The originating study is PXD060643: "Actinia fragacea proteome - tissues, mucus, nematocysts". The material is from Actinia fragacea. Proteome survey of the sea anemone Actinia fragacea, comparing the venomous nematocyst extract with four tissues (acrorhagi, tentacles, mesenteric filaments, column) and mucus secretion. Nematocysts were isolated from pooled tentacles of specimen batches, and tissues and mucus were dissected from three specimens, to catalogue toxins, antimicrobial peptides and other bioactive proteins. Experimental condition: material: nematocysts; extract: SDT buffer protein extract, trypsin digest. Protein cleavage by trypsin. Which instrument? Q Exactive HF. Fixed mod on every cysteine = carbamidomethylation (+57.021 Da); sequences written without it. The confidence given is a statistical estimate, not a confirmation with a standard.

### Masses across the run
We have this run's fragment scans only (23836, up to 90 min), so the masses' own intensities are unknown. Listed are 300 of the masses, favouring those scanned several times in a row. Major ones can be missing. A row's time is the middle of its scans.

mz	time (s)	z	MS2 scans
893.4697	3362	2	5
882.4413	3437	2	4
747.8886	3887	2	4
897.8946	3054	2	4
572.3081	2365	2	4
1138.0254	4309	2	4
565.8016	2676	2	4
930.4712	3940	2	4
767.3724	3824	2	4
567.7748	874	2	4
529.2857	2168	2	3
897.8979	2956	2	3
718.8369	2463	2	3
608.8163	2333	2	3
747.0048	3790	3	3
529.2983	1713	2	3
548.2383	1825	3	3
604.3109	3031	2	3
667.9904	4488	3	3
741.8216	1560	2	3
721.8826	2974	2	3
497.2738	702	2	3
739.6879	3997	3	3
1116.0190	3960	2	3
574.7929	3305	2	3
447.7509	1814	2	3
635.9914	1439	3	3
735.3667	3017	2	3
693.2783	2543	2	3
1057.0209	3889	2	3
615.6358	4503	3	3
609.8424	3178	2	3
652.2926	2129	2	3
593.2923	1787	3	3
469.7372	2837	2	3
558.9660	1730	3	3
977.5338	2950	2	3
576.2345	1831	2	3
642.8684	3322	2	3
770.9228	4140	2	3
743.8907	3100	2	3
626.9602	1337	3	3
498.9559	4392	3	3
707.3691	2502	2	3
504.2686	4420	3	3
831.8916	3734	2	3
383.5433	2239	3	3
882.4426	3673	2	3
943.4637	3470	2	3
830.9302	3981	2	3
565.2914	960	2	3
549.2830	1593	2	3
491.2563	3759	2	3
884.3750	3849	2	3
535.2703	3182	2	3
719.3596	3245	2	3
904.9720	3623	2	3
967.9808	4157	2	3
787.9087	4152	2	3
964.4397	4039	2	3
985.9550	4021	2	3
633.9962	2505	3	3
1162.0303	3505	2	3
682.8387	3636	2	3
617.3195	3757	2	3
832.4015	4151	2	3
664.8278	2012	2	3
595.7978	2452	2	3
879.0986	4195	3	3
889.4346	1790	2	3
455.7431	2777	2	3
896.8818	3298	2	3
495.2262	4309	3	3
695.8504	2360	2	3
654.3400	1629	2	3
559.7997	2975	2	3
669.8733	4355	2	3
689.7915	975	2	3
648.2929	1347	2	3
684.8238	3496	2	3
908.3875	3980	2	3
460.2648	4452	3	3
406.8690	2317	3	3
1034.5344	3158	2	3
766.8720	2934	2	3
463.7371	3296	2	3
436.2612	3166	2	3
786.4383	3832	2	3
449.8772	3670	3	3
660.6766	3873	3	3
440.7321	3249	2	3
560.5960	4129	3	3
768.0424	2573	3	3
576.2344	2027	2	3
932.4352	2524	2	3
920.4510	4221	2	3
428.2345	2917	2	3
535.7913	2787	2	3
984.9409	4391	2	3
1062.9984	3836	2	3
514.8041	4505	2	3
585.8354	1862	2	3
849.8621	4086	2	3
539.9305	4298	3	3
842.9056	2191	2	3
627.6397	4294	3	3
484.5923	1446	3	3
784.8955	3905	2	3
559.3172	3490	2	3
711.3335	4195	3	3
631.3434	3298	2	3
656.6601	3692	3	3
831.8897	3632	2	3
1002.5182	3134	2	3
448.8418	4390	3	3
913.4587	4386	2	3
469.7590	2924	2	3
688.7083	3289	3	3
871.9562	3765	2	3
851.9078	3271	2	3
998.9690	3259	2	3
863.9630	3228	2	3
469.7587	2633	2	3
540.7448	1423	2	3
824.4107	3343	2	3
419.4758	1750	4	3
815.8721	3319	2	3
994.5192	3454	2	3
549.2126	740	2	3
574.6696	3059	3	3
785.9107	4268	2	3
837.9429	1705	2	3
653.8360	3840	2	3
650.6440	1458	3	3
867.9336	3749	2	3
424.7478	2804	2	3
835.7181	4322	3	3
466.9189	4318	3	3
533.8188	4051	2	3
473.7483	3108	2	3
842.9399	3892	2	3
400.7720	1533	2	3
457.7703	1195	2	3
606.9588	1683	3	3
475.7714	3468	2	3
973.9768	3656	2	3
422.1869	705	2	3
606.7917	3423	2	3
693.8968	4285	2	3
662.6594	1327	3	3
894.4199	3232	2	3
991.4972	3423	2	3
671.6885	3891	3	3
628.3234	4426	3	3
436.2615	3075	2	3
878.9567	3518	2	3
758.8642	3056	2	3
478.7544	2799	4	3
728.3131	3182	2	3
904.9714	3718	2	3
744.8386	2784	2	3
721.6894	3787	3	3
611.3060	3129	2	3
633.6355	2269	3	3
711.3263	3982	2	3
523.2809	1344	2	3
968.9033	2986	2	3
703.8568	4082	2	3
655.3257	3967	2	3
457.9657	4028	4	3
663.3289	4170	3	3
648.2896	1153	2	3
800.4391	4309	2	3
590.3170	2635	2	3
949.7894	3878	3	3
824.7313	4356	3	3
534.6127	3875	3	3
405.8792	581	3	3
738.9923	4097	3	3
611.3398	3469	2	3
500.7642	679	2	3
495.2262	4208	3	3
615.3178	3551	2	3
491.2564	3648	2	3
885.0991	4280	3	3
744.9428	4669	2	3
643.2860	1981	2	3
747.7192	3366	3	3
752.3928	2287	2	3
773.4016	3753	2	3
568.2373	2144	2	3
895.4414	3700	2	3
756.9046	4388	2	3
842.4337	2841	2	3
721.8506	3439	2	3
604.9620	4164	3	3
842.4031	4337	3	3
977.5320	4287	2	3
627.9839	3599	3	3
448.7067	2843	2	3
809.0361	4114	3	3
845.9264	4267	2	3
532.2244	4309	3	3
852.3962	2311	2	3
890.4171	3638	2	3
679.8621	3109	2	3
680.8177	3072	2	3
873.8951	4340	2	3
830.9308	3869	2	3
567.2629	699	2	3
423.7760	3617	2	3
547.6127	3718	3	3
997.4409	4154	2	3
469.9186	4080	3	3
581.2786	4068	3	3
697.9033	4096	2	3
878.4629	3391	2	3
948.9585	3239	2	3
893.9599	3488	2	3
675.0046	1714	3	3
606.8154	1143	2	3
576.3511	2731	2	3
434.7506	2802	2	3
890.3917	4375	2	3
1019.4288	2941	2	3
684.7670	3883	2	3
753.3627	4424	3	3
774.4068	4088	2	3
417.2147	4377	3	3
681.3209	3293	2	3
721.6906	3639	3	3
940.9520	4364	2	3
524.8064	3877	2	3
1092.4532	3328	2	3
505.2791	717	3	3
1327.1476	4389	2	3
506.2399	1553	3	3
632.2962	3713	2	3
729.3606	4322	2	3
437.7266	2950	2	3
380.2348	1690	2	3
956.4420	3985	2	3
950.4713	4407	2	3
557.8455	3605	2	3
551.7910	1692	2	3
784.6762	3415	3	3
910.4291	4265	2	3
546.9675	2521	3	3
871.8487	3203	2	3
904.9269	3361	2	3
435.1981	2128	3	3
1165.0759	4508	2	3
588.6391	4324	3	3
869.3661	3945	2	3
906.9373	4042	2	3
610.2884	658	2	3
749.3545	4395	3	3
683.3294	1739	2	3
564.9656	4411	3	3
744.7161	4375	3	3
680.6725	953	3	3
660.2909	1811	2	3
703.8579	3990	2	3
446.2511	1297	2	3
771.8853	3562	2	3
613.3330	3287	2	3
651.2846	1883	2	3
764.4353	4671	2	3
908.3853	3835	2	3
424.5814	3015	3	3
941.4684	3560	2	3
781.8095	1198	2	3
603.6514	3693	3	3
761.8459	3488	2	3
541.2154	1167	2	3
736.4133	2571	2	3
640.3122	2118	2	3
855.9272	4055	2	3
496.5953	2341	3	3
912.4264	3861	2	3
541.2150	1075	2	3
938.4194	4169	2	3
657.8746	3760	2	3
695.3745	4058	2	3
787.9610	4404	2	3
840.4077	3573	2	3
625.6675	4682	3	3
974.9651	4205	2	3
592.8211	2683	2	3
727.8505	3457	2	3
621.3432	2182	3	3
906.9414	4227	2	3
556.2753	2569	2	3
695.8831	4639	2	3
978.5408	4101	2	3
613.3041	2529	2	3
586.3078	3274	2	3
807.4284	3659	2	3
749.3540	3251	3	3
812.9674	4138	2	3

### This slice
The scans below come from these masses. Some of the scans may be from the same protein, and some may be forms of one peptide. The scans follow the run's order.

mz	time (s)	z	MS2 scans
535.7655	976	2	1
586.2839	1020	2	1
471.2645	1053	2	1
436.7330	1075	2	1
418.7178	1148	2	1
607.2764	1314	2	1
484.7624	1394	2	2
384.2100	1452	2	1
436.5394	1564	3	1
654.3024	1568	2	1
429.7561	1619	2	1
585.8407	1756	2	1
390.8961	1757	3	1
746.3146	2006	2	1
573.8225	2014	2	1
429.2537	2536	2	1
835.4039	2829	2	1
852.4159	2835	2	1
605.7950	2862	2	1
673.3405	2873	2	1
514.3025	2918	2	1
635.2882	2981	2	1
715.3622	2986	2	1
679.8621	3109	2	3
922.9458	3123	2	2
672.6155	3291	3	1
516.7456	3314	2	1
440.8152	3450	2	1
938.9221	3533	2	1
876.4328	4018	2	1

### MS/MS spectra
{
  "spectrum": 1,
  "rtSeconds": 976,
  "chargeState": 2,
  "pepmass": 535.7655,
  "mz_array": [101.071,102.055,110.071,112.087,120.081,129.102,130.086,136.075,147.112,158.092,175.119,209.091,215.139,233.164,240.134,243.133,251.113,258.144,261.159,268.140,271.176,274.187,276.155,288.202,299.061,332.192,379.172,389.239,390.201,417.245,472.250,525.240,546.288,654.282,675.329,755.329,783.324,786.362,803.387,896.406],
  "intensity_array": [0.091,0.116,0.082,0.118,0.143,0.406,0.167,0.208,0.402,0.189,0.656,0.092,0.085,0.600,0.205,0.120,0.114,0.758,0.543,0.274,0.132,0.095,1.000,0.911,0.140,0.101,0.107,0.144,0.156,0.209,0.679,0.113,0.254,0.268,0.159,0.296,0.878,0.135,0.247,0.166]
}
Leading candidate: (-17.03)-QRQEEELR, very high, 99%
Source protein: Spectrin beta chain (LOC116290061, A0A6P8HCV3, Actinia tenebrosa)
Interpreted peaks: {"101.071": "imm. Q", "102.055": "imm. E", "112.087": "imm. R-NH3", "158.092": "y1-NH3", "175.119": "y1", "215.139": "int. EL-CO", "243.133": "int. EL", "251.113": "b2-NH3", "268.140": "b2", "271.176": "y2-NH3", "288.202": "y2", "379.172": "b3-NH3", "417.245": "y3", "525.240": "b4", "546.288": "y4", "654.282": "b5", "675.329": "y5", "755.329": "a6", "783.324": "b6", "786.362": "y6-NH3", "803.387": "y6", "896.406": "b7"}

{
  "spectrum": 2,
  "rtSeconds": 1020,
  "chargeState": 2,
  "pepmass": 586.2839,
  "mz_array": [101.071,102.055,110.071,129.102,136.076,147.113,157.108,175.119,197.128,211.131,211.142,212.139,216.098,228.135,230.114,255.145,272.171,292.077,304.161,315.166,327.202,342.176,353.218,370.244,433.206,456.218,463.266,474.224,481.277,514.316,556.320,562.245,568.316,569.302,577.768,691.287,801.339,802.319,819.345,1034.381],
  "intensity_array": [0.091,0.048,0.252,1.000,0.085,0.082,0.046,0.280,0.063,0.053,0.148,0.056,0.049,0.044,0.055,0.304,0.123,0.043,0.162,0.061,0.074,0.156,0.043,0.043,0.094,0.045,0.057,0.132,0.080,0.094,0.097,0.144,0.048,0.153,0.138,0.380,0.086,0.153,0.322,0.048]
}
Leading candidate: (-17.03)-QLKQEEEER, very high, 99%
Source protein: Spectrin beta chain (LOC116290061, A0A6P8HCV3, Actinia tenebrosa)
Interpreted peaks: {"101.071": "imm. Q", "102.055": "imm. E", "157.108": "y1-H2O", "175.119": "y1", "197.128": "a2", "304.161": "y2", "353.218": "b3", "370.244": "int. LKQ", "433.206": "y3", "463.266": "b4-H2O", "474.224": "y7^2", "481.277": "b4", "562.245": "y4", "577.768": "prec-NH3^2", "691.287": "y5", "801.339": "y6-H2O", "802.319": "y6-NH3", "819.345": "y6"}

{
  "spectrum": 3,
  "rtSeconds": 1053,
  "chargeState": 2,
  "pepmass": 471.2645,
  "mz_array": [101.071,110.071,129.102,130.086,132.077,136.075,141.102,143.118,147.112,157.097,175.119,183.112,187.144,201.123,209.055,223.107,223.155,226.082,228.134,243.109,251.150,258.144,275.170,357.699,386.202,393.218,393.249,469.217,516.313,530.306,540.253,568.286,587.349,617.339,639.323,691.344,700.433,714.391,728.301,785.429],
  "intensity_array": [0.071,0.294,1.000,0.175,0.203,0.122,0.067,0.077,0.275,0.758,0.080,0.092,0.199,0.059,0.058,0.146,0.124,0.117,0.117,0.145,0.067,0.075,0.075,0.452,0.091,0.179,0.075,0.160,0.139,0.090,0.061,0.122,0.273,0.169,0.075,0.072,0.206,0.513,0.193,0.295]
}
Leading candidate: GVAPSHFVK, very high, 99%
Source protein: 40S ribosomal protein S19-like (LOC116295567, A0A6P8HV75, Actinia tenebrosa)
Interpreted peaks: {"110.071": "imm. H", "129.102": "a2", "130.086": "y1-NH3", "147.112": "y1", "157.097": "b2", "228.134": "b3", "357.699": "y6^2", "393.218": "y7^2", "393.249": "y3", "469.217": "int. PSHF", "530.306": "y4", "568.286": "int. PSHFV", "617.339": "y5", "714.391": "y6", "785.429": "y7"}

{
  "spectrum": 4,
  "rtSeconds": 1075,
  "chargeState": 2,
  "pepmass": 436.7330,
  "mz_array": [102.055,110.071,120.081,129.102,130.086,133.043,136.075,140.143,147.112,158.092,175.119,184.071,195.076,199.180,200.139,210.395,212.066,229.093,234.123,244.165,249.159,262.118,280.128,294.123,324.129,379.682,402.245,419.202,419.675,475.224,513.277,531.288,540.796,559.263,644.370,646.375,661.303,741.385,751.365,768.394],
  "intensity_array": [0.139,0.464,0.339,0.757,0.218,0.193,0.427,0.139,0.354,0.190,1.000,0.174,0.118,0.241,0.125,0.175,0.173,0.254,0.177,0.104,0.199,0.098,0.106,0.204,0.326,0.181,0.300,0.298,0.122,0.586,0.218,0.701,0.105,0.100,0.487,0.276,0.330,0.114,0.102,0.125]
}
Leading candidate: NNIENIR, high, 95%
Source protein: Coronin (LOC116296072, A0A6P8HU16, Actinia tenebrosa)
Interpreted peaks: {"102.055": "imm. E", "158.092": "y1-NH3", "175.119": "y1", "212.066": "b2-NH3", "229.093": "b2", "402.245": "y3", "513.277": "y4-H2O", "531.288": "y4", "644.370": "y5", "741.385": "y6-NH3"}

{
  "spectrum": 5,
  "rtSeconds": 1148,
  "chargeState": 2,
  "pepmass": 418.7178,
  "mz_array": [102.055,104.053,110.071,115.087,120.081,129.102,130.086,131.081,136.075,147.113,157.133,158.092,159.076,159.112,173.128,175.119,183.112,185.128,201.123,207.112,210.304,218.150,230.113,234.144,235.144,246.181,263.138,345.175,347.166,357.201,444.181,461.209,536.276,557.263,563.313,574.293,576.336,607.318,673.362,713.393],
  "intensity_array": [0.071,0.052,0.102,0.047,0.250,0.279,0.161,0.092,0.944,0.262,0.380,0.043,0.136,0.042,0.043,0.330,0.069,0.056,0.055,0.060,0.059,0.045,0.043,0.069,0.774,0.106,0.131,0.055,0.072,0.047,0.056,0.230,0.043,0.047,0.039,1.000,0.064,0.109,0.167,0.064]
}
Leading candidate: YVLNGDR, very high, 99%
Source protein: Uncharacterized protein LOC116300903 (LOC116300903, A0A6P8IG61, Actinia tenebrosa)
Interpreted peaks: {"136.075": "imm. Y", "158.092": "y1-NH3", "175.119": "y1", "235.144": "a2", "263.138": "b2", "347.166": "y3", "444.181": "y4-NH3", "461.209": "y4", "557.263": "y5-NH3", "574.293": "y5", "673.362": "y6"}

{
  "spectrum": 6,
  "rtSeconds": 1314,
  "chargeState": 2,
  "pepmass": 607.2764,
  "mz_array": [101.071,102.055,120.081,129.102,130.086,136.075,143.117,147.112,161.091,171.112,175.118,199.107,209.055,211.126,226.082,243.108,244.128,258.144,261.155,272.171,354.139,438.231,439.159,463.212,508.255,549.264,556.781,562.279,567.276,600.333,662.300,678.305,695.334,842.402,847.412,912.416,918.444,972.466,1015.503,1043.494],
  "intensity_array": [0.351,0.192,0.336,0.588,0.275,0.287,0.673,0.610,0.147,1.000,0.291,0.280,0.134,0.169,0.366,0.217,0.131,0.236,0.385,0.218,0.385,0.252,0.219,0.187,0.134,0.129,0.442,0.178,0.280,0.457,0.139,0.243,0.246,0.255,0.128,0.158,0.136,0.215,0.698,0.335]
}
Leading candidate: ENQFQEYQK, very high, 99%
Source protein: V-type proton ATPase subunit G (LOC116294531, A0A6P8HZH9, Actinia tenebrosa)
Interpreted peaks: {"101.071": "imm. Q", "102.055": "a1", "120.081": "imm. F", "129.102": "y1-H2O", "130.086": "y1-NH3", "136.075": "imm. Y", "147.112": "y1", "226.082": "b2-H2O", "258.144": "y2-NH3", "354.139": "b3-H2O", "438.231": "y3", "549.264": "y4-H2O", "567.276": "y4", "678.305": "y5-NH3", "695.334": "y5", "842.402": "y6"}

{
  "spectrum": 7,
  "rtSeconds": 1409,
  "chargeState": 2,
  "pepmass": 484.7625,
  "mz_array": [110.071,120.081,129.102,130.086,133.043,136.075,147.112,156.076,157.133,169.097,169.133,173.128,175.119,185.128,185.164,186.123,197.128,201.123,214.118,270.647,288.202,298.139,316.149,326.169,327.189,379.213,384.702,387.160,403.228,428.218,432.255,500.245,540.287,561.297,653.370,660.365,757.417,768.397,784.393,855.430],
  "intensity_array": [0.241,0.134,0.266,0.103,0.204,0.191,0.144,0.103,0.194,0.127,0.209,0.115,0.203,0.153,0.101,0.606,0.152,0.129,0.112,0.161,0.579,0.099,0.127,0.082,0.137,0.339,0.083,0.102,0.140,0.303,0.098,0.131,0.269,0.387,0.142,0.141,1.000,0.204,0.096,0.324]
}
Leading candidate: IAGQVLGSSH, very high, 99%
Source protein: 40S ribosomal protein S19-like (LOC116295567, A0A6P8HV75, Actinia tenebrosa)
Interpreted peaks: {"110.071": "imm. H", "156.076": "y1", "157.133": "a2", "185.128": "b2", "387.160": "y4", "428.218": "y9^2", "500.245": "y5", "784.393": "y8", "855.430": "y9"}

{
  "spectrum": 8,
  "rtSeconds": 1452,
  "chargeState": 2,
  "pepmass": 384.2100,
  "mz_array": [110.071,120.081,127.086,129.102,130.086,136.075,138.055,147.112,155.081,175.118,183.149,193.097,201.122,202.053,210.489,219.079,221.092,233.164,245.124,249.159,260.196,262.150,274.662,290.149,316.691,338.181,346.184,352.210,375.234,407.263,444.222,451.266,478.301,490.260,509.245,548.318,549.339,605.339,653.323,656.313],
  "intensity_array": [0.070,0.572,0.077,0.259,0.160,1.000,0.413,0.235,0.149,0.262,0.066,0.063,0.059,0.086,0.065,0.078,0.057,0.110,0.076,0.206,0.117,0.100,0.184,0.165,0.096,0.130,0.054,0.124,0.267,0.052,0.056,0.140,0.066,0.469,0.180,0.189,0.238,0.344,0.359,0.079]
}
Leading candidate: AM(+15.99)AAFLK, very high, 99%
Source protein: 40S ribosomal protein S19-like (LOC116295567, A0A6P8HV75, Actinia tenebrosa)
Interpreted peaks: {"120.081": "imm. F", "129.102": "y1-H2O", "130.086": "y1-NH3", "147.112": "y1", "155.081": "b2-CH4SO", "219.079": "b2", "260.196": "y2", "290.149": "int. AAF", "352.210": "prec-CH4SO^2", "407.263": "y3", "444.222": "b5-CH4SO", "478.301": "y4", "549.339": "y5"}

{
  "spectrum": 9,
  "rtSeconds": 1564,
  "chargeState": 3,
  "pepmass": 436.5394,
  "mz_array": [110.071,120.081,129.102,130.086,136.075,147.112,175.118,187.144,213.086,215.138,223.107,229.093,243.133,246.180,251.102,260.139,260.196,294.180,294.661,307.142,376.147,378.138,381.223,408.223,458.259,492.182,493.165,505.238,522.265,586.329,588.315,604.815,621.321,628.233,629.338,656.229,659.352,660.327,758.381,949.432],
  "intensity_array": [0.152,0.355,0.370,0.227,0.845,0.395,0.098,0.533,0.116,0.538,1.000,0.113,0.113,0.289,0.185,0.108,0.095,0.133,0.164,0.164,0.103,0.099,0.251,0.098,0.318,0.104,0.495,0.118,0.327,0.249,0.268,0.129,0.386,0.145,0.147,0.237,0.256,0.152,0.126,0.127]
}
Leading candidate: QEHDYINNFK, high, 90%
Source protein: Microtubule-associated protein RP/EB family member 1-like (LOC116288783, A0A6P8H7L8, Actinia tenebrosa)
Interpreted peaks: {"110.071": "imm. H", "120.081": "imm. F", "129.102": "y1-H2O", "130.086": "y1-NH3", "136.075": "imm. Y", "147.112": "y1", "294.180": "y2", "378.138": "b3-NH3", "408.223": "y3", "492.182": "b4-H2O", "493.165": "b4-NH3", "505.238": "y4-NH3", "522.265": "y4", "656.229": "b5-NH3"}

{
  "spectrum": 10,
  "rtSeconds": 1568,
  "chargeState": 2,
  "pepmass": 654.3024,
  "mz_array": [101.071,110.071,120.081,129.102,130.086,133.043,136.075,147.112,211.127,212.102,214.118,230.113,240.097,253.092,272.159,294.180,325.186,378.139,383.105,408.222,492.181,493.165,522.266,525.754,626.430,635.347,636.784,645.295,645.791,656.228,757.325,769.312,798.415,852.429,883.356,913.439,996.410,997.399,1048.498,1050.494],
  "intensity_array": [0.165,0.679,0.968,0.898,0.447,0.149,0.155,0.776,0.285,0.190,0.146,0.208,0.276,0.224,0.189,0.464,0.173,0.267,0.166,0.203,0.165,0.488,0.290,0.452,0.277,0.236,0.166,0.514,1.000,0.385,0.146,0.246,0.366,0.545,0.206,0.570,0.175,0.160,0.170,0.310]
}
The same neutral mass as scan 9, in a different charge state and at about the same time. Recurring here: scan 9's y1, y2, y3 and y4.
Leading candidate: QEHDYINNFK, very high, 99%
Source protein: Microtubule-associated protein RP/EB family member 1-like (LOC116288783, A0A6P8H7L8, Actinia tenebrosa)
Interpreted peaks: {"101.071": "a1", "110.071": "imm. H", "120.081": "imm. F", "129.102": "y1-H2O", "130.086": "y1-NH3", "136.075": "imm. Y", "147.112": "y1", "230.113": "a2", "240.097": "b2-H2O", "253.092": "int. HD", "294.180": "y2", "378.139": "b3-NH3", "408.222": "y3", "492.181": "b4-H2O", "493.165": "b4-NH3", "522.266": "y4", "525.754": "y8^2", "635.347": "y5", "645.295": "prec-H2O^2", "645.791": "prec-NH3^2", "656.228": "b5-NH3", "769.312": "b6-NH3", "798.415": "y6", "883.356": "b7-NH3", "913.439": "y7", "996.410": "b8-H2O", "997.399": "b8-NH3", "1050.494": "y8"}

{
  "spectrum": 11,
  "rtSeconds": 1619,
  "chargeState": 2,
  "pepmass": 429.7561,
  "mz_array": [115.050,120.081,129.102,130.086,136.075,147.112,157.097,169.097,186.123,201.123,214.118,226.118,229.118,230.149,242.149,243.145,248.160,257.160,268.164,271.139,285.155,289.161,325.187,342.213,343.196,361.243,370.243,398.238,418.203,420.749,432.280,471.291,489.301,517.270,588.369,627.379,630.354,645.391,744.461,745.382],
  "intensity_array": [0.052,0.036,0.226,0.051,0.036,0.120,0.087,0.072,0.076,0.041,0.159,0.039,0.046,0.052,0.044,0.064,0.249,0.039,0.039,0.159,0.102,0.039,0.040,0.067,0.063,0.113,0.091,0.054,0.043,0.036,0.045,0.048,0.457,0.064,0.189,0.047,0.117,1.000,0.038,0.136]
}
Leading candidate: GGVGVGALTK, very high, 99%
Source protein: 40S ribosomal protein S19-like (LOC116295567, A0A6P8HV75, Actinia tenebrosa)
Interpreted peaks: {"115.050": "b2", "129.102": "y1-H2O", "130.086": "y1-NH3", "147.112": "y1", "157.097": "int. GV", "186.123": "a3", "214.118": "b3", "230.149": "y2-H2O", "242.149": "int. GAL", "243.145": "a4", "248.160": "y2", "271.139": "b4", "285.155": "int. GVGA", "343.196": "int. GALT", "361.243": "y3", "420.749": "prec-H2O^2", "432.280": "y4", "471.291": "y5-H2O", "489.301": "y5", "588.369": "y6", "627.379": "y7-H2O", "645.391": "y7", "744.461": "y8"}

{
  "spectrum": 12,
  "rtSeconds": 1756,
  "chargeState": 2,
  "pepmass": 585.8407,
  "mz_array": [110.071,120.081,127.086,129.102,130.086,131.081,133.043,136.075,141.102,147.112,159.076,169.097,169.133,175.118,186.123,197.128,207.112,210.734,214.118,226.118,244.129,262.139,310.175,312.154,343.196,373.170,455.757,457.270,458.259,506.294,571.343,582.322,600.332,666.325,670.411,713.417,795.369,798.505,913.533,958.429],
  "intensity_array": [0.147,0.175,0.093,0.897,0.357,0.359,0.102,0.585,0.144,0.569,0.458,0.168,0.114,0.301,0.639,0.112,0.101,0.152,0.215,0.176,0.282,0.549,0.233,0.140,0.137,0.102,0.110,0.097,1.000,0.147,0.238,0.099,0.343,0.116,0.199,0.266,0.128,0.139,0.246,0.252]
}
Leading candidate: SAVDKVIPVDK, very high, 99%
Source protein: Microtubule-associated protein RP/EB family member 1-like (LOC116288783, A0A6P8H7L8, Actinia tenebrosa)
Interpreted peaks: {"129.102": "y1-H2O", "130.086": "y1-NH3", "131.081": "a2", "147.112": "y1", "159.076": "b2", "169.133": "int. PV-CO", "197.128": "int. PV", "244.129": "y2-H2O", "262.139": "y2", "312.154": "int. PVD", "343.196": "y3-H2O", "373.170": "b4", "457.270": "y8^2", "458.259": "y4", "571.343": "y5", "582.322": "b6-H2O", "600.332": "b6", "670.411": "y6", "713.417": "b7", "798.505": "y7", "913.533": "y8"}

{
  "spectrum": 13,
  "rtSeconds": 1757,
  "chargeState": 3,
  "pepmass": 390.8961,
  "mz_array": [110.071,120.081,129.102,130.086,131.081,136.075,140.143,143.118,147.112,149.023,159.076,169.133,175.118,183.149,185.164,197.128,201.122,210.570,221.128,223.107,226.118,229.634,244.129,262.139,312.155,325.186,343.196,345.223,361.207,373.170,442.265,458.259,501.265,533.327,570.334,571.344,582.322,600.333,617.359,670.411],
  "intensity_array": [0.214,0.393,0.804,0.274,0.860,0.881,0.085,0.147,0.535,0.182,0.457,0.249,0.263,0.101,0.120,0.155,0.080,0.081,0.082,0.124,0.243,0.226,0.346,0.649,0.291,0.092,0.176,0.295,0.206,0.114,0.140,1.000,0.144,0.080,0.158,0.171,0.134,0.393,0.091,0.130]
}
Same neutral mass as scan 12, in a different charge state and at about the same time. Recurring here: scan 12's b2, b4, b6, y1, y2, y4, y5 and y6.
Leading candidate: SAVDKVIPVDK, very high, 99%
Source protein: Microtubule-associated protein RP/EB family member 1-like (LOC116288783, A0A6P8H7L8, Actinia tenebrosa)
Interpreted peaks: {"129.102": "y1-H2O", "130.086": "y1-NH3", "131.081": "a2", "147.112": "y1", "159.076": "b2", "169.133": "int. PV-CO", "197.128": "int. PV", "229.634": "y4^2", "244.129": "y2-H2O", "262.139": "y2", "312.155": "int. PVD", "343.196": "y3-H2O", "361.207": "y3", "373.170": "b4", "442.265": "int. VDKV", "458.259": "y4", "501.265": "b5", "571.344": "y5", "582.322": "b6-H2O", "600.333": "b6", "670.411": "y6"}

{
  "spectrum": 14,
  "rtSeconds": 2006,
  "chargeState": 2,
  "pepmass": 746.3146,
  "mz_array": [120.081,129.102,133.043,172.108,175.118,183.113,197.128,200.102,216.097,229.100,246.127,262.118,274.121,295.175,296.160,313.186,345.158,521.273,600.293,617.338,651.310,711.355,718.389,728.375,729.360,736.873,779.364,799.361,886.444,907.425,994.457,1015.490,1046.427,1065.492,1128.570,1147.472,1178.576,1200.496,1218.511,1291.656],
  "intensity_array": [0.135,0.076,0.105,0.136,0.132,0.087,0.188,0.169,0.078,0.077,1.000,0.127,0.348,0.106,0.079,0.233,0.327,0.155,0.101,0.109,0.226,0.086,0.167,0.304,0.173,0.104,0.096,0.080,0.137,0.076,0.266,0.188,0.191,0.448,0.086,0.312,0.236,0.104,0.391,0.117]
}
Leading candidate: CLATCSYDCTIK, high, 90%
Source protein: Coronin (LOC116296072, A0A6P8HU16, Actinia tenebrosa)
Interpreted peaks: {"129.102": "y1-H2O", "133.043": "a1", "246.127": "a2", "274.121": "b2", "345.158": "b3", "521.273": "y4", "799.361": "y6", "1046.427": "y8", "1147.472": "y9", "1200.496": "y10-H2O", "1218.511": "y10"}
Probable second peptide in the scan: QALLASQQPSYER [z=2] - y1 175.118, b2 200.102, b3 313.186, y5 651.310, y6 779.364, y7 907.425, y8 994.457, y9 1065.492, y10 1178.576, y11 1291.656

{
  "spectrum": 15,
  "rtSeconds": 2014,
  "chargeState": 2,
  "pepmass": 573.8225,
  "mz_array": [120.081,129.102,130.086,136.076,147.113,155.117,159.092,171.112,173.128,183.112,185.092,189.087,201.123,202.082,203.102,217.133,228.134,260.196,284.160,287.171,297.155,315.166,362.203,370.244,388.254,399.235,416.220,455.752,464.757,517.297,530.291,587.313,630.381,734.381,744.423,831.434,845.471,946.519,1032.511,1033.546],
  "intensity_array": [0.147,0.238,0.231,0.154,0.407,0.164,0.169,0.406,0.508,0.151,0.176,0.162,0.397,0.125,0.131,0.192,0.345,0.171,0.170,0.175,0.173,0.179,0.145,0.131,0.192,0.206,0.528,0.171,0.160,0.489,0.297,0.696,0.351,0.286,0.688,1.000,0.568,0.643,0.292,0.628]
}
Leading candidate: LSTTNIEQIK, very high, 99%
Source protein: Coronin (LOC116296072, A0A6P8HU16, Actinia tenebrosa)
Interpreted peaks: {"129.102": "y1-H2O", "130.086": "y1-NH3", "147.113": "y1", "173.128": "a2", "183.112": "b2-H2O", "185.092": "int. TT-H2O", "189.087": "int. ST", "201.123": "b2", "203.102": "int. TT", "228.134": "int. NI", "260.196": "y2", "284.160": "b3-H2O", "370.244": "y3-H2O", "388.254": "y3", "464.757": "y8-H2O^2", "517.297": "y4", "630.381": "y5", "744.423": "y6", "845.471": "y7", "946.519": "y8", "1033.546": "y9"}

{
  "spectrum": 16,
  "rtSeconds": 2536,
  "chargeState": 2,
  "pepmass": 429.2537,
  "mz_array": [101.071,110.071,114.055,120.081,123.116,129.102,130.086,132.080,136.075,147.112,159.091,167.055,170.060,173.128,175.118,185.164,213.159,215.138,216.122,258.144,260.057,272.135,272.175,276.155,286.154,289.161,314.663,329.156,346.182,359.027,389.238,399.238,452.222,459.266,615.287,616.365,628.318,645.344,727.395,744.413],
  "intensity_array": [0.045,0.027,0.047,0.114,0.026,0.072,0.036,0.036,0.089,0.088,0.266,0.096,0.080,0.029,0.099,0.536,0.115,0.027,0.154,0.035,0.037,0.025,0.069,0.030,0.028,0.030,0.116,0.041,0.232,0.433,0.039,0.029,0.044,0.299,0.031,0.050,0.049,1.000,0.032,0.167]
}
Leading candidate: IVWLGNR, very high, 99%
Source protein: Coronin (LOC116296072, A0A6P8HU16, Actinia tenebrosa)
Interpreted peaks: {"159.091": "imm. W", "175.118": "y1", "185.164": "a2", "213.159": "b2", "272.135": "y2-NH3", "286.154": "int. VW", "289.161": "y2", "314.663": "y5-NH3^2", "329.156": "y3-NH3", "346.182": "y3", "399.238": "b3", "459.266": "y4", "628.318": "y5-NH3", "645.344": "y5", "744.413": "y6"}

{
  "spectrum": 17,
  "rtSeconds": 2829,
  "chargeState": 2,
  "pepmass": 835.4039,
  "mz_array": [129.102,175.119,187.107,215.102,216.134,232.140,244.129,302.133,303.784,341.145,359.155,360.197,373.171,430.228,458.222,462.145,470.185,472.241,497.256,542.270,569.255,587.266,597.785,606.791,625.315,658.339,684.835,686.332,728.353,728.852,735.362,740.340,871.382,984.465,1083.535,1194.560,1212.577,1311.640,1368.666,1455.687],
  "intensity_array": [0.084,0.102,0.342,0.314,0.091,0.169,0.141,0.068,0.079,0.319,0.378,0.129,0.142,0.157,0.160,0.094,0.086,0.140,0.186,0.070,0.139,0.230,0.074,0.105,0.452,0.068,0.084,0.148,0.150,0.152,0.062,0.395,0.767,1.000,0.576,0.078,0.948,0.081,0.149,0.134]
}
Leading candidate: DVSGVEVLMDQHQGR, very high, 99%
Source protein: Spectrin beta chain (LOC116290061, A0A6P8HCV3, Actinia tenebrosa)
Interpreted peaks: {"175.119": "y1", "187.107": "a2", "215.102": "b2", "232.140": "y2", "244.129": "int. VSG", "302.133": "b3", "341.145": "b4-H2O", "359.155": "b4", "360.197": "y3", "373.171": "int. SGVE", "430.228": "a5", "458.222": "b5", "497.256": "y4", "542.270": "y9^2", "569.255": "b6-H2O", "587.266": "b6", "597.785": "y10-H2O^2", "606.791": "y10^2", "625.315": "y5", "658.339": "a7", "684.835": "y12^2", "686.332": "b7", "728.353": "y13^2", "728.852": "y13^2 M+1", "740.340": "y6", "871.382": "y7", "984.465": "y8", "1083.535": "y9", "1194.560": "y10-H2O", "1212.577": "y10", "1311.640": "y11", "1368.666": "y12", "1455.687": "y13"}

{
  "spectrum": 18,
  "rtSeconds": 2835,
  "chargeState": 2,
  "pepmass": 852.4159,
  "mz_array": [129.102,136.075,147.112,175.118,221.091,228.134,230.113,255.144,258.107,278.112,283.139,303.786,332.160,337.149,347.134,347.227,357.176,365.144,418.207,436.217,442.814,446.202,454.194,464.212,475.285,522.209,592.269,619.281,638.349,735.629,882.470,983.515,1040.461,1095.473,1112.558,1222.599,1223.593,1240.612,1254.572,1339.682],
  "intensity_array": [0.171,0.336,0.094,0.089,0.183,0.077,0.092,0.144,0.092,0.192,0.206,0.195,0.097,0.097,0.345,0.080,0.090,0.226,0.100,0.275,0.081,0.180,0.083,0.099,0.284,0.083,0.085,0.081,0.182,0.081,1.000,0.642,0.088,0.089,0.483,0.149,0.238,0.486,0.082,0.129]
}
Leading candidate: YGGSVQETPFYGATVK, very high, 99%
Source protein: Aldehyde dehydrogenase family 16 member A1-like (LOC116293681, A0A6P8HMS7, Actinia tenebrosa)
Interpreted peaks: {"129.102": "y1-H2O", "136.075": "imm. Y", "147.112": "y1", "221.091": "b2", "228.134": "int. VQ", "230.113": "int. GAT", "258.107": "int. QE", "278.112": "b3", "337.149": "a4", "347.134": "b4-H2O", "347.227": "y3", "357.176": "int. VQE", "365.144": "b4", "436.217": "a5", "446.202": "b5-H2O", "464.212": "b5", "475.285": "y5", "592.269": "b6", "638.349": "y6", "882.470": "y8", "983.515": "y9", "1112.558": "y10", "1222.599": "y11-H2O", "1223.593": "y11-NH3", "1240.612": "y11", "1339.682": "y12"}

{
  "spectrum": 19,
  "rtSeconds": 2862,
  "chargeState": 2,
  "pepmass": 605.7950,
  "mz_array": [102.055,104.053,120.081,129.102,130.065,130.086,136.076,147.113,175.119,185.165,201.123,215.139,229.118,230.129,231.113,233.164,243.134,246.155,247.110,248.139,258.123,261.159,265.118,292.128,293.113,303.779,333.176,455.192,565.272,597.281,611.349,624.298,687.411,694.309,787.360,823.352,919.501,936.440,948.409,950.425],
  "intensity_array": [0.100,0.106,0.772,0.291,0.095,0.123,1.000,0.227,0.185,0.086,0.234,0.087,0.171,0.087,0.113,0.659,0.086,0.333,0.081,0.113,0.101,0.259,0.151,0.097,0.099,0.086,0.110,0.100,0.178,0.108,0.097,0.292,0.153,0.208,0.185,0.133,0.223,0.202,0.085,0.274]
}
Leading candidate: LFYYGAYADK, very high, 99%
Source protein: Aldehyde dehydrogenase family 16 member A1-like (LOC116293681, A0A6P8HMS7, Actinia tenebrosa)
Interpreted peaks: {"120.081": "imm. F", "129.102": "y1-H2O", "130.086": "y1-NH3", "136.076": "imm. Y", "147.113": "y1", "233.164": "a2", "261.159": "b2", "292.128": "int. YGA", "333.176": "y3", "455.192": "int. YYGA", "597.281": "prec-NH3^2", "624.298": "y6", "787.360": "y7", "950.425": "y8"}

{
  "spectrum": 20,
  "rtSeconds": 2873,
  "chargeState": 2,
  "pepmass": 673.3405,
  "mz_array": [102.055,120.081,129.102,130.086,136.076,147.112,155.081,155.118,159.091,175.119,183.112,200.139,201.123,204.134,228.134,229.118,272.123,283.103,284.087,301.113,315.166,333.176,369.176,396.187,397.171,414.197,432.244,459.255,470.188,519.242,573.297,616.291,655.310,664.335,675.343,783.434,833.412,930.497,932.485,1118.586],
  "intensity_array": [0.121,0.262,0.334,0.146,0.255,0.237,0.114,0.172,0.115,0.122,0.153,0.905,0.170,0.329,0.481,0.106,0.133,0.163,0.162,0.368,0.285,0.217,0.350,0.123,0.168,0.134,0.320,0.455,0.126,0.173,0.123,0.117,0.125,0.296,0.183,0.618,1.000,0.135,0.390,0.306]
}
Leading candidate: QGDLVGTGWVEGK, very high, 99%
Source protein: Uncharacterized protein LOC116300903 (LOC116300903, A0A6P8IG61, Actinia tenebrosa)
Interpreted peaks: {"102.055": "imm. E", "129.102": "y1-H2O", "130.086": "y1-NH3", "147.112": "y1", "159.091": "imm. W", "201.123": "int. DL-CO", "204.134": "y2", "229.118": "int. DL", "283.103": "b3-H2O", "284.087": "b3-NH3", "301.113": "b3", "315.166": "y3-H2O", "333.176": "y3", "396.187": "b4-H2O", "397.171": "b4-NH3", "414.197": "b4", "432.244": "y4", "664.335": "prec-H2O^2", "675.343": "y6", "833.412": "y8", "932.485": "y9"}
Probable second peptide in the scan: NISTFPLNPGGTK [z=2] - b2 228.134, y5 459.255, y6 573.297, y8 783.434, y9 930.497, y11 1118.586

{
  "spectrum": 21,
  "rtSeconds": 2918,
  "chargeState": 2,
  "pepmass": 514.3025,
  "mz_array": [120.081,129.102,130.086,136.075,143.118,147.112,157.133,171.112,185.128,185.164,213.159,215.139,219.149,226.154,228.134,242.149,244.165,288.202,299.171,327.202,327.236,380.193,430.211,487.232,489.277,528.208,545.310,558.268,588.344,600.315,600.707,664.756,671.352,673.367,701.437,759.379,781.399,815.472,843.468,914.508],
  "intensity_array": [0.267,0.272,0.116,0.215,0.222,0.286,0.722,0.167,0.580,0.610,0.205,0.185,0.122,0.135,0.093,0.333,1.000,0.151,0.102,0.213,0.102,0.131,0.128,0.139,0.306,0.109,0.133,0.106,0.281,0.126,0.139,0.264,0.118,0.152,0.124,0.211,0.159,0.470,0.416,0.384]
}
Leading candidate: IAGIQMGIPK, very high, 99%
Source protein: Uncharacterized protein LOC116300903 (LOC116300903, A0A6P8IG61, Actinia tenebrosa)
Interpreted peaks: {"129.102": "y1-H2O", "130.086": "y1-NH3", "143.118": "int. GI-CO", "147.112": "y1", "157.133": "a2", "171.112": "int. GI", "185.128": "b2", "226.154": "y2-H2O", "242.149": "b3", "244.165": "y2", "299.171": "int. GIQ", "430.211": "int. GIQM", "545.310": "y5", "671.352": "b7", "673.367": "y6", "843.468": "y8", "914.508": "y9"}

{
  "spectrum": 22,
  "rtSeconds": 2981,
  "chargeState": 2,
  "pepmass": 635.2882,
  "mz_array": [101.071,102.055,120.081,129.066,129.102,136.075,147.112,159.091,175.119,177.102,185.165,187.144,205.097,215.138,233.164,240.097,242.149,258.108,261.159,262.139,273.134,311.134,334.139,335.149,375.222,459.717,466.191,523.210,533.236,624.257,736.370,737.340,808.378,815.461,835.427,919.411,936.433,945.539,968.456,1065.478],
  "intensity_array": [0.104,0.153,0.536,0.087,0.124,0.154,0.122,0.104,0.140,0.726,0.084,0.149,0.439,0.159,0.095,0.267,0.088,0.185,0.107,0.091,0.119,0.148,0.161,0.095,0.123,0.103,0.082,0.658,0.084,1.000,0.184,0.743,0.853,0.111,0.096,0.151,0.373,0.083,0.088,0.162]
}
Leading candidate: GFEQALTGMCR, very high, 99%
Source protein: peptidylprolyl isomerase (LOC116290140, A0A6P8HK74, Actinia tenebrosa)
Interpreted peaks: {"101.071": "imm. Q", "102.055": "imm. E", "120.081": "imm. F", "175.119": "y1", "177.102": "a2", "187.144": "int. LT-CO", "205.097": "b2", "215.138": "int. LT", "240.097": "int. EQ-H2O", "258.108": "int. EQ", "334.139": "b3", "335.149": "y2", "459.717": "y8-H2O^2", "466.191": "y3", "523.210": "y4", "533.236": "b5", "624.257": "y5", "737.340": "y6", "808.378": "y7", "919.411": "y8-NH3", "936.433": "y8", "1065.478": "y9"}

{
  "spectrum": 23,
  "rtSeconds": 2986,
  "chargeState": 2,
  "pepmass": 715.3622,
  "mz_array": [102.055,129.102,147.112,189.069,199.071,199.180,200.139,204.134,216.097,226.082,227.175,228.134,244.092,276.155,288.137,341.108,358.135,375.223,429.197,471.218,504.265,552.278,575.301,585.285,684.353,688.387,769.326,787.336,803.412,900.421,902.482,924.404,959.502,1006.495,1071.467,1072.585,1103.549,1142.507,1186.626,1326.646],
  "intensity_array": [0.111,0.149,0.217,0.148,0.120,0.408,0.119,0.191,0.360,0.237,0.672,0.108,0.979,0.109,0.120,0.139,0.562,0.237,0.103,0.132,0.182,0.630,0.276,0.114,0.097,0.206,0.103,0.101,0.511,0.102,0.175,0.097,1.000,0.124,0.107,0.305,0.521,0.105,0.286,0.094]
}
Leading candidate: NENLGVDIAEVEK, very high, 99%
Source protein: Spectrin beta chain (LOC116290061, A0A6P8HCV3, Actinia tenebrosa)
Interpreted peaks: {"102.055": "imm. E", "129.102": "y1-H2O", "147.112": "y1", "200.139": "int. NL-CO", "216.097": "a2", "226.082": "b2-H2O", "228.134": "int. NL", "244.092": "b2", "276.155": "y2", "341.108": "b3-NH3", "358.135": "b3", "375.223": "y3", "429.197": "int. DIAE", "471.218": "b4", "504.265": "y4", "575.301": "y5", "688.387": "y6", "803.412": "y7", "902.482": "y8", "959.502": "y9", "1072.585": "y10", "1186.626": "y11"}

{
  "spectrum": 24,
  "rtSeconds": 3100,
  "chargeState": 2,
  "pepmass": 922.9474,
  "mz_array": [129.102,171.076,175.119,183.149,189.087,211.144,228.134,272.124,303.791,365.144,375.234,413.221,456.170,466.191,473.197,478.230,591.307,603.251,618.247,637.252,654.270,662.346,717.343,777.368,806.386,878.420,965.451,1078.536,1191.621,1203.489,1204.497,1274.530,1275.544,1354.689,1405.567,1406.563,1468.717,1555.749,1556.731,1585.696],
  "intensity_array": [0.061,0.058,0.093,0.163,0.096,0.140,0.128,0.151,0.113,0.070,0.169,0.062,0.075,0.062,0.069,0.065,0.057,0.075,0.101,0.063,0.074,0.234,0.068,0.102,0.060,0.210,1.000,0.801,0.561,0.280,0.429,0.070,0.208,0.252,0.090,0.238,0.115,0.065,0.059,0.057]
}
Leading candidate: STTSNYLISTDATDLSR, very high, 99%
Source protein: Tubby-like protein (LOC116301038, A0A6P8IGP4, Actinia tenebrosa)
Interpreted peaks: {"171.076": "b2-H2O", "175.119": "y1", "189.087": "b2", "272.124": "b3-H2O", "365.144": "int. SNY", "375.234": "y3", "466.191": "int. TSNY", "473.197": "b5-H2O", "478.230": "int. SNYL", "591.307": "y5", "637.252": "b6-NH3", "654.270": "b6", "662.346": "y6", "777.368": "y7", "878.420": "y8", "965.451": "y9", "1078.536": "y10", "1191.621": "y11", "1354.689": "y12", "1468.717": "y13", "1555.749": "y14"}

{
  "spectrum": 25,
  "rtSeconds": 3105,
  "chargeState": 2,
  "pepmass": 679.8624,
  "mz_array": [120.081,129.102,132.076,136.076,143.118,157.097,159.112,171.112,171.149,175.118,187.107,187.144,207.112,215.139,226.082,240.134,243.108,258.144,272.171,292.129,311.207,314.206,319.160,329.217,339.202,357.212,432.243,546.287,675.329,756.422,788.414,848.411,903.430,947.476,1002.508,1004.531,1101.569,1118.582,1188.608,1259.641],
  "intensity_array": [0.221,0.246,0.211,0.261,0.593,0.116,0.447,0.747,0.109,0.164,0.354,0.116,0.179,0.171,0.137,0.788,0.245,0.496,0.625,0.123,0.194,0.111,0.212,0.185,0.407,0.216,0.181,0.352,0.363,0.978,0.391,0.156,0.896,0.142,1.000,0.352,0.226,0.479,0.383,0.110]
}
Leading candidate: VASVVDIENLGDK, very high, 99%
Source protein: CDGSH iron-sulfur domain-containing protein 2 homologue (LOC116299254, A0A6P8IDT7, Actinia tenebrosa)
Interpreted peaks: {"129.102": "y1-H2O", "143.118": "a2", "159.112": "int. SV-CO", "171.112": "b2", "187.107": "int. SV", "240.134": "b3-H2O", "258.144": "b3", "319.160": "y3", "329.217": "a4", "339.202": "b4-H2O", "357.212": "b4", "432.243": "y4", "546.287": "y5", "675.329": "y6", "788.414": "y7", "1002.508": "y9", "1101.569": "y10", "1188.608": "y11", "1259.641": "y12"}

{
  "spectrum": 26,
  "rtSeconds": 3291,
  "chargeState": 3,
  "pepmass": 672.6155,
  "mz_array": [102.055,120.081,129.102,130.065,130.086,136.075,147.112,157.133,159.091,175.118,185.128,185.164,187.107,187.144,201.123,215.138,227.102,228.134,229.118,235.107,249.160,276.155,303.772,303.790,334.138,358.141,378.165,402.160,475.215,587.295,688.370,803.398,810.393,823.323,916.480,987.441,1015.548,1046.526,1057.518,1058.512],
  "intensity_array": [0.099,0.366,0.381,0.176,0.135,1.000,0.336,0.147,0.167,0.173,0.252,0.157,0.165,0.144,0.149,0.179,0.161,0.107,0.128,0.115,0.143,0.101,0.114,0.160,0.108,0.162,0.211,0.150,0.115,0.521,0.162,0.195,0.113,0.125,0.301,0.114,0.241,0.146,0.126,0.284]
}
Leading candidate: no peptide assigned

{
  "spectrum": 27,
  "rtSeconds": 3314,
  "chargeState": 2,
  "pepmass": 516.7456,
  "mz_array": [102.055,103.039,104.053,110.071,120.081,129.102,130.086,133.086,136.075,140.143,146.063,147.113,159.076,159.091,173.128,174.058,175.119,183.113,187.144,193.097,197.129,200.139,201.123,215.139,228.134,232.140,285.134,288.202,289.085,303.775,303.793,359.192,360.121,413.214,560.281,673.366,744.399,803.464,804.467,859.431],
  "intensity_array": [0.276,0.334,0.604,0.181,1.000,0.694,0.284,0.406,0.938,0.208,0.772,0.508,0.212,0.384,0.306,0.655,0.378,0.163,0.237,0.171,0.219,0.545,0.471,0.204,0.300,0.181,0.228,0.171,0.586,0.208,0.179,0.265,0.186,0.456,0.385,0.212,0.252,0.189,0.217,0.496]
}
Leading candidate: (+42.01)-MDAIFHEK, very high, 99%
Source protein: Ataxin-3 homolog (LOC116299115, A0A6P8I6K7, Actinia tenebrosa)
Interpreted peaks: {"102.055": "imm. E", "104.053": "imm. M", "110.071": "imm. H", "120.081": "imm. F", "129.102": "y1-H2O", "130.086": "y1-NH3", "146.063": "a1", "147.113": "y1", "174.058": "b1", "285.134": "int. FH", "289.085": "b2", "360.121": "b3", "413.214": "y3", "560.281": "y4", "673.366": "y5", "744.399": "y6", "859.431": "y7"}

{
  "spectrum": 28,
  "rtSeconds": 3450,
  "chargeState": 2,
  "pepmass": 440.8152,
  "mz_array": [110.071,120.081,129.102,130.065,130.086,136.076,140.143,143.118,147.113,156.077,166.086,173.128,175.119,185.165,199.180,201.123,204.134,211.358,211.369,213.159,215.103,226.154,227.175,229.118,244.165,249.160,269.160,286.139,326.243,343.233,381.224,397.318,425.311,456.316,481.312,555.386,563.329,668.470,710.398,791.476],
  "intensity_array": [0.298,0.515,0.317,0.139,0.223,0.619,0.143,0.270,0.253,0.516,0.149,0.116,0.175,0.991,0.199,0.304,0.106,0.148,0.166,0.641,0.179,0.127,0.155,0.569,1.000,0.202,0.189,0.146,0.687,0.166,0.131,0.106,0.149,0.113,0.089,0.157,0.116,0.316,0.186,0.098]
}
Leading candidate: VLLVLVPK, very high, 99%
Source protein: DNA polymerase delta subunit 2 (LOC116288726, A0A6P8HFQ8, Actinia tenebrosa)
Interpreted peaks: {"129.102": "y1-H2O", "130.086": "y1-NH3", "147.113": "y1", "185.165": "a2", "199.180": "int. LL-CO", "213.159": "b2", "226.154": "y2-H2O", "227.175": "int. LL", "244.165": "y2", "326.243": "b3", "343.233": "y3", "397.318": "a4", "425.311": "b4", "456.316": "y4", "555.386": "y5", "668.470": "y6"}

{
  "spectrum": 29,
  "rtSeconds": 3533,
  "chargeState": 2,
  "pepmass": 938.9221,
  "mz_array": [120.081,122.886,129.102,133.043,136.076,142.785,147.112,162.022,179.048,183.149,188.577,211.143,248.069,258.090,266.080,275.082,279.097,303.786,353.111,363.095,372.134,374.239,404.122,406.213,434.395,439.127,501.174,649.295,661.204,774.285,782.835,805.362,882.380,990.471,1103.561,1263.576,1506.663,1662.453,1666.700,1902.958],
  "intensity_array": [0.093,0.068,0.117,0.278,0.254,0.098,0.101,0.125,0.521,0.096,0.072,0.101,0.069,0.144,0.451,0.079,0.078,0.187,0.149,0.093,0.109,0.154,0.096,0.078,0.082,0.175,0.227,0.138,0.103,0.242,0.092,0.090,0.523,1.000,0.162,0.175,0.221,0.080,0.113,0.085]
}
Leading candidate: IPCNECLPMLCDAGVK, very high, 99%
Source protein: dCMP deaminase (LOC116299602, A0A6P8IDC1, Actinia tenebrosa)
Interpreted peaks: {"129.102": "y1-H2O", "133.043": "imm. C(cam)", "147.112": "y1", "183.149": "a2", "211.143": "b2", "258.090": "int. PC", "275.082": "int. CN", "372.134": "int. PCN", "374.239": "y4", "404.122": "int. CNE", "501.174": "int. PCNE", "649.295": "y6", "661.204": "int. PCNEC", "774.285": "b6", "882.380": "y15^2", "990.471": "y9", "1103.561": "y10", "1263.576": "y11", "1506.663": "y13", "1666.700": "y14"}

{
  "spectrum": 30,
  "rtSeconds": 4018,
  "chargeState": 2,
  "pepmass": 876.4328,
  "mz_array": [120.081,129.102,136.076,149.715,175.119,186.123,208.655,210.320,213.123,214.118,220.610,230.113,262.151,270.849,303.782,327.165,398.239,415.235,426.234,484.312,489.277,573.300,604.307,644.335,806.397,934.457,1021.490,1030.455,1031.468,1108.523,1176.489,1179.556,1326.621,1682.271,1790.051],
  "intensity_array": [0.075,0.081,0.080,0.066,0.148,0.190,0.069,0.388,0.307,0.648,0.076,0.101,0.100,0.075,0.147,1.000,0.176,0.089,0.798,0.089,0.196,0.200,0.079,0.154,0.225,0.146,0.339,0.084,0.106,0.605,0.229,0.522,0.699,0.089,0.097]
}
Leading candidate: (+42.01)-AVNVFASSQTTDNLSR, very high, 99%
Source protein: Microtubule-associated protein RP/EB family member 1-like (LOC116288783, A0A6P8H7L8, Actinia tenebrosa)
Interpreted peaks: {"120.081": "imm. F", "175.119": "y1", "186.123": "int. VN-CO", "213.123": "b2", "214.118": "int. VN", "230.113": "int. QT", "262.151": "y2", "327.165": "b3", "398.239": "a4", "426.234": "b4", "489.277": "y4", "573.300": "b5", "604.307": "y5", "644.335": "b6", "806.397": "y7", "934.457": "y8", "1021.490": "y9", "1108.523": "y10", "1179.556": "y11", "1326.621": "y12"}

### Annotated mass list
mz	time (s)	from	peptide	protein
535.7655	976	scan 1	(-17.03)-QRQEEELR	Spectrin beta chain (A0A6P8HCV3)
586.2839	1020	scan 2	(-17.03)-QLKQEEEER	Spectrin beta chain (A0A6P8HCV3)
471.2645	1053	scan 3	GVAPSHFVK	40S ribosomal protein S19-like (A0A6P8HV75)
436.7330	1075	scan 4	NNIENIR	Coronin (A0A6P8HU16)
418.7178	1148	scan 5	YVLNGDR	Uncharacterized protein LOC116300903 (A0A6P8IG61)
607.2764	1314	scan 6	ENQFQEYQK	V-type proton ATPase subunit G (A0A6P8HZH9)
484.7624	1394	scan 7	IAGQVLGSSH	40S ribosomal protein S19-like (A0A6P8HV75)
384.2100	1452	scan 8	AM(+15.99)AAFLK	40S ribosomal protein S19-like (A0A6P8HV75)
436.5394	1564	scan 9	QEHDYINNFK	Microtubule-associated protein RP/EB family member 1-like (A0A6P8H7L8)
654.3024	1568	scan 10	QEHDYINNFK	Microtubule-associated protein RP/EB family member 1-like (A0A6P8H7L8)
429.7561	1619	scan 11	GGVGVGALTK	40S ribosomal protein S19-like (A0A6P8HV75)
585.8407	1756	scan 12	SAVDKVIPVDK	Microtubule-associated protein RP/EB family member 1-like (A0A6P8H7L8)
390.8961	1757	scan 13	SAVDKVIPVDK	Microtubule-associated protein RP/EB family member 1-like (A0A6P8H7L8)
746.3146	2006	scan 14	CLATCSYDCTIK	Coronin (A0A6P8HU16)
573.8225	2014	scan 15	LSTTNIEQIK	Coronin (A0A6P8HU16)
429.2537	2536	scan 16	IVWLGNR	Coronin (A0A6P8HU16)
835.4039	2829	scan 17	DVSGVEVLMDQHQGR	Spectrin beta chain (A0A6P8HCV3)
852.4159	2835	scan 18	YGGSVQETPFYGATVK	Aldehyde dehydrogenase family 16 member A1-like (A0A6P8HMS7)
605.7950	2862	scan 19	LFYYGAYADK	Aldehyde dehydrogenase family 16 member A1-like (A0A6P8HMS7)
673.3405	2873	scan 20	QGDLVGTGWVEGK	Uncharacterized protein LOC116300903 (A0A6P8IG61)
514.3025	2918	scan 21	IAGIQMGIPK	Uncharacterized protein LOC116300903 (A0A6P8IG61)
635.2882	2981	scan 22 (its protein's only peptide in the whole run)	GFEQALTGMCR	peptidylprolyl isomerase (A0A6P8HK74) (rests on one peptide)
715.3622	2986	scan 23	NENLGVDIAEVEK	Spectrin beta chain (A0A6P8HCV3)
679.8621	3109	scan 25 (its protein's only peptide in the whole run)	VASVVDIENLGDK	CDGSH iron-sulfur domain-containing protein 2 homologue (A0A6P8IDT7) (rests on one peptide)
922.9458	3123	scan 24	STTSNYLISTDATDLSR	Tubby-like protein (A0A6P8IGP4)
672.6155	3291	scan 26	no label	-
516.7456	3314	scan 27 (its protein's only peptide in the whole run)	(+42.01)-MDAIFHEK	Ataxin-3 homolog (A0A6P8I6K7) (rests on one peptide)
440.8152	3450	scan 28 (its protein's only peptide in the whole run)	VLLVLVPK	DNA polymerase delta subunit 2 (A0A6P8HFQ8) (rests on one peptide)
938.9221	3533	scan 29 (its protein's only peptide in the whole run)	IPCNECLPMLCDAGVK	dCMP deaminase (A0A6P8IDC1) (rests on one peptide)
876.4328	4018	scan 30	(+42.01)-AVNVFASSQTTDNLSR	Microtubule-associated protein RP/EB family member 1-like (A0A6P8H7L8)

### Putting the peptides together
- Scans 1, 2, 17 and 23: 4 peptides of Spectrin beta chain (LOC116290061, A0A6P8HCV3, Actinia tenebrosa). These scans cover residues 1987-2001, 2087-2099 and 2156-2172 of its 2363 residues.
- Scans 3, 7, 8 and 11: 4 peptides of 40S ribosomal protein S19-like (LOC116295567, A0A6P8HV75, Actinia tenebrosa). These scans cover residues 18-24, 69-78, 87-95 and 135-144 of its 144 residues.
- Scans 4, 14, 15 and 16: 4 peptides of Coronin (LOC116296072, A0A6P8HU16, Actinia tenebrosa). These scans cover residues 96-107, 221-227, 483-489 and 801-810 of its 926 residues.
- Scans 5, 20 and 21: 3 peptides of Uncharacterized protein LOC116300903 (LOC116300903, A0A6P8IG61, Actinia tenebrosa). These scans cover residues 75-81, 93-102 and 164-176 of its 268 residues.
- Scans 9, 10, 12, 13 and 30: 3 peptides of Microtubule-associated protein RP/EB family member 1-like (LOC116288783, A0A6P8H7L8, Actinia tenebrosa). These scans cover residues 2-17, 67-76 and 85-95 of its 274 residues.
- Scans 18 and 19: 2 peptides of Aldehyde dehydrogenase family 16 member A1-like (LOC116293681, A0A6P8HMS7, Actinia tenebrosa). These scans cover residues 671-696 of its 847 residues.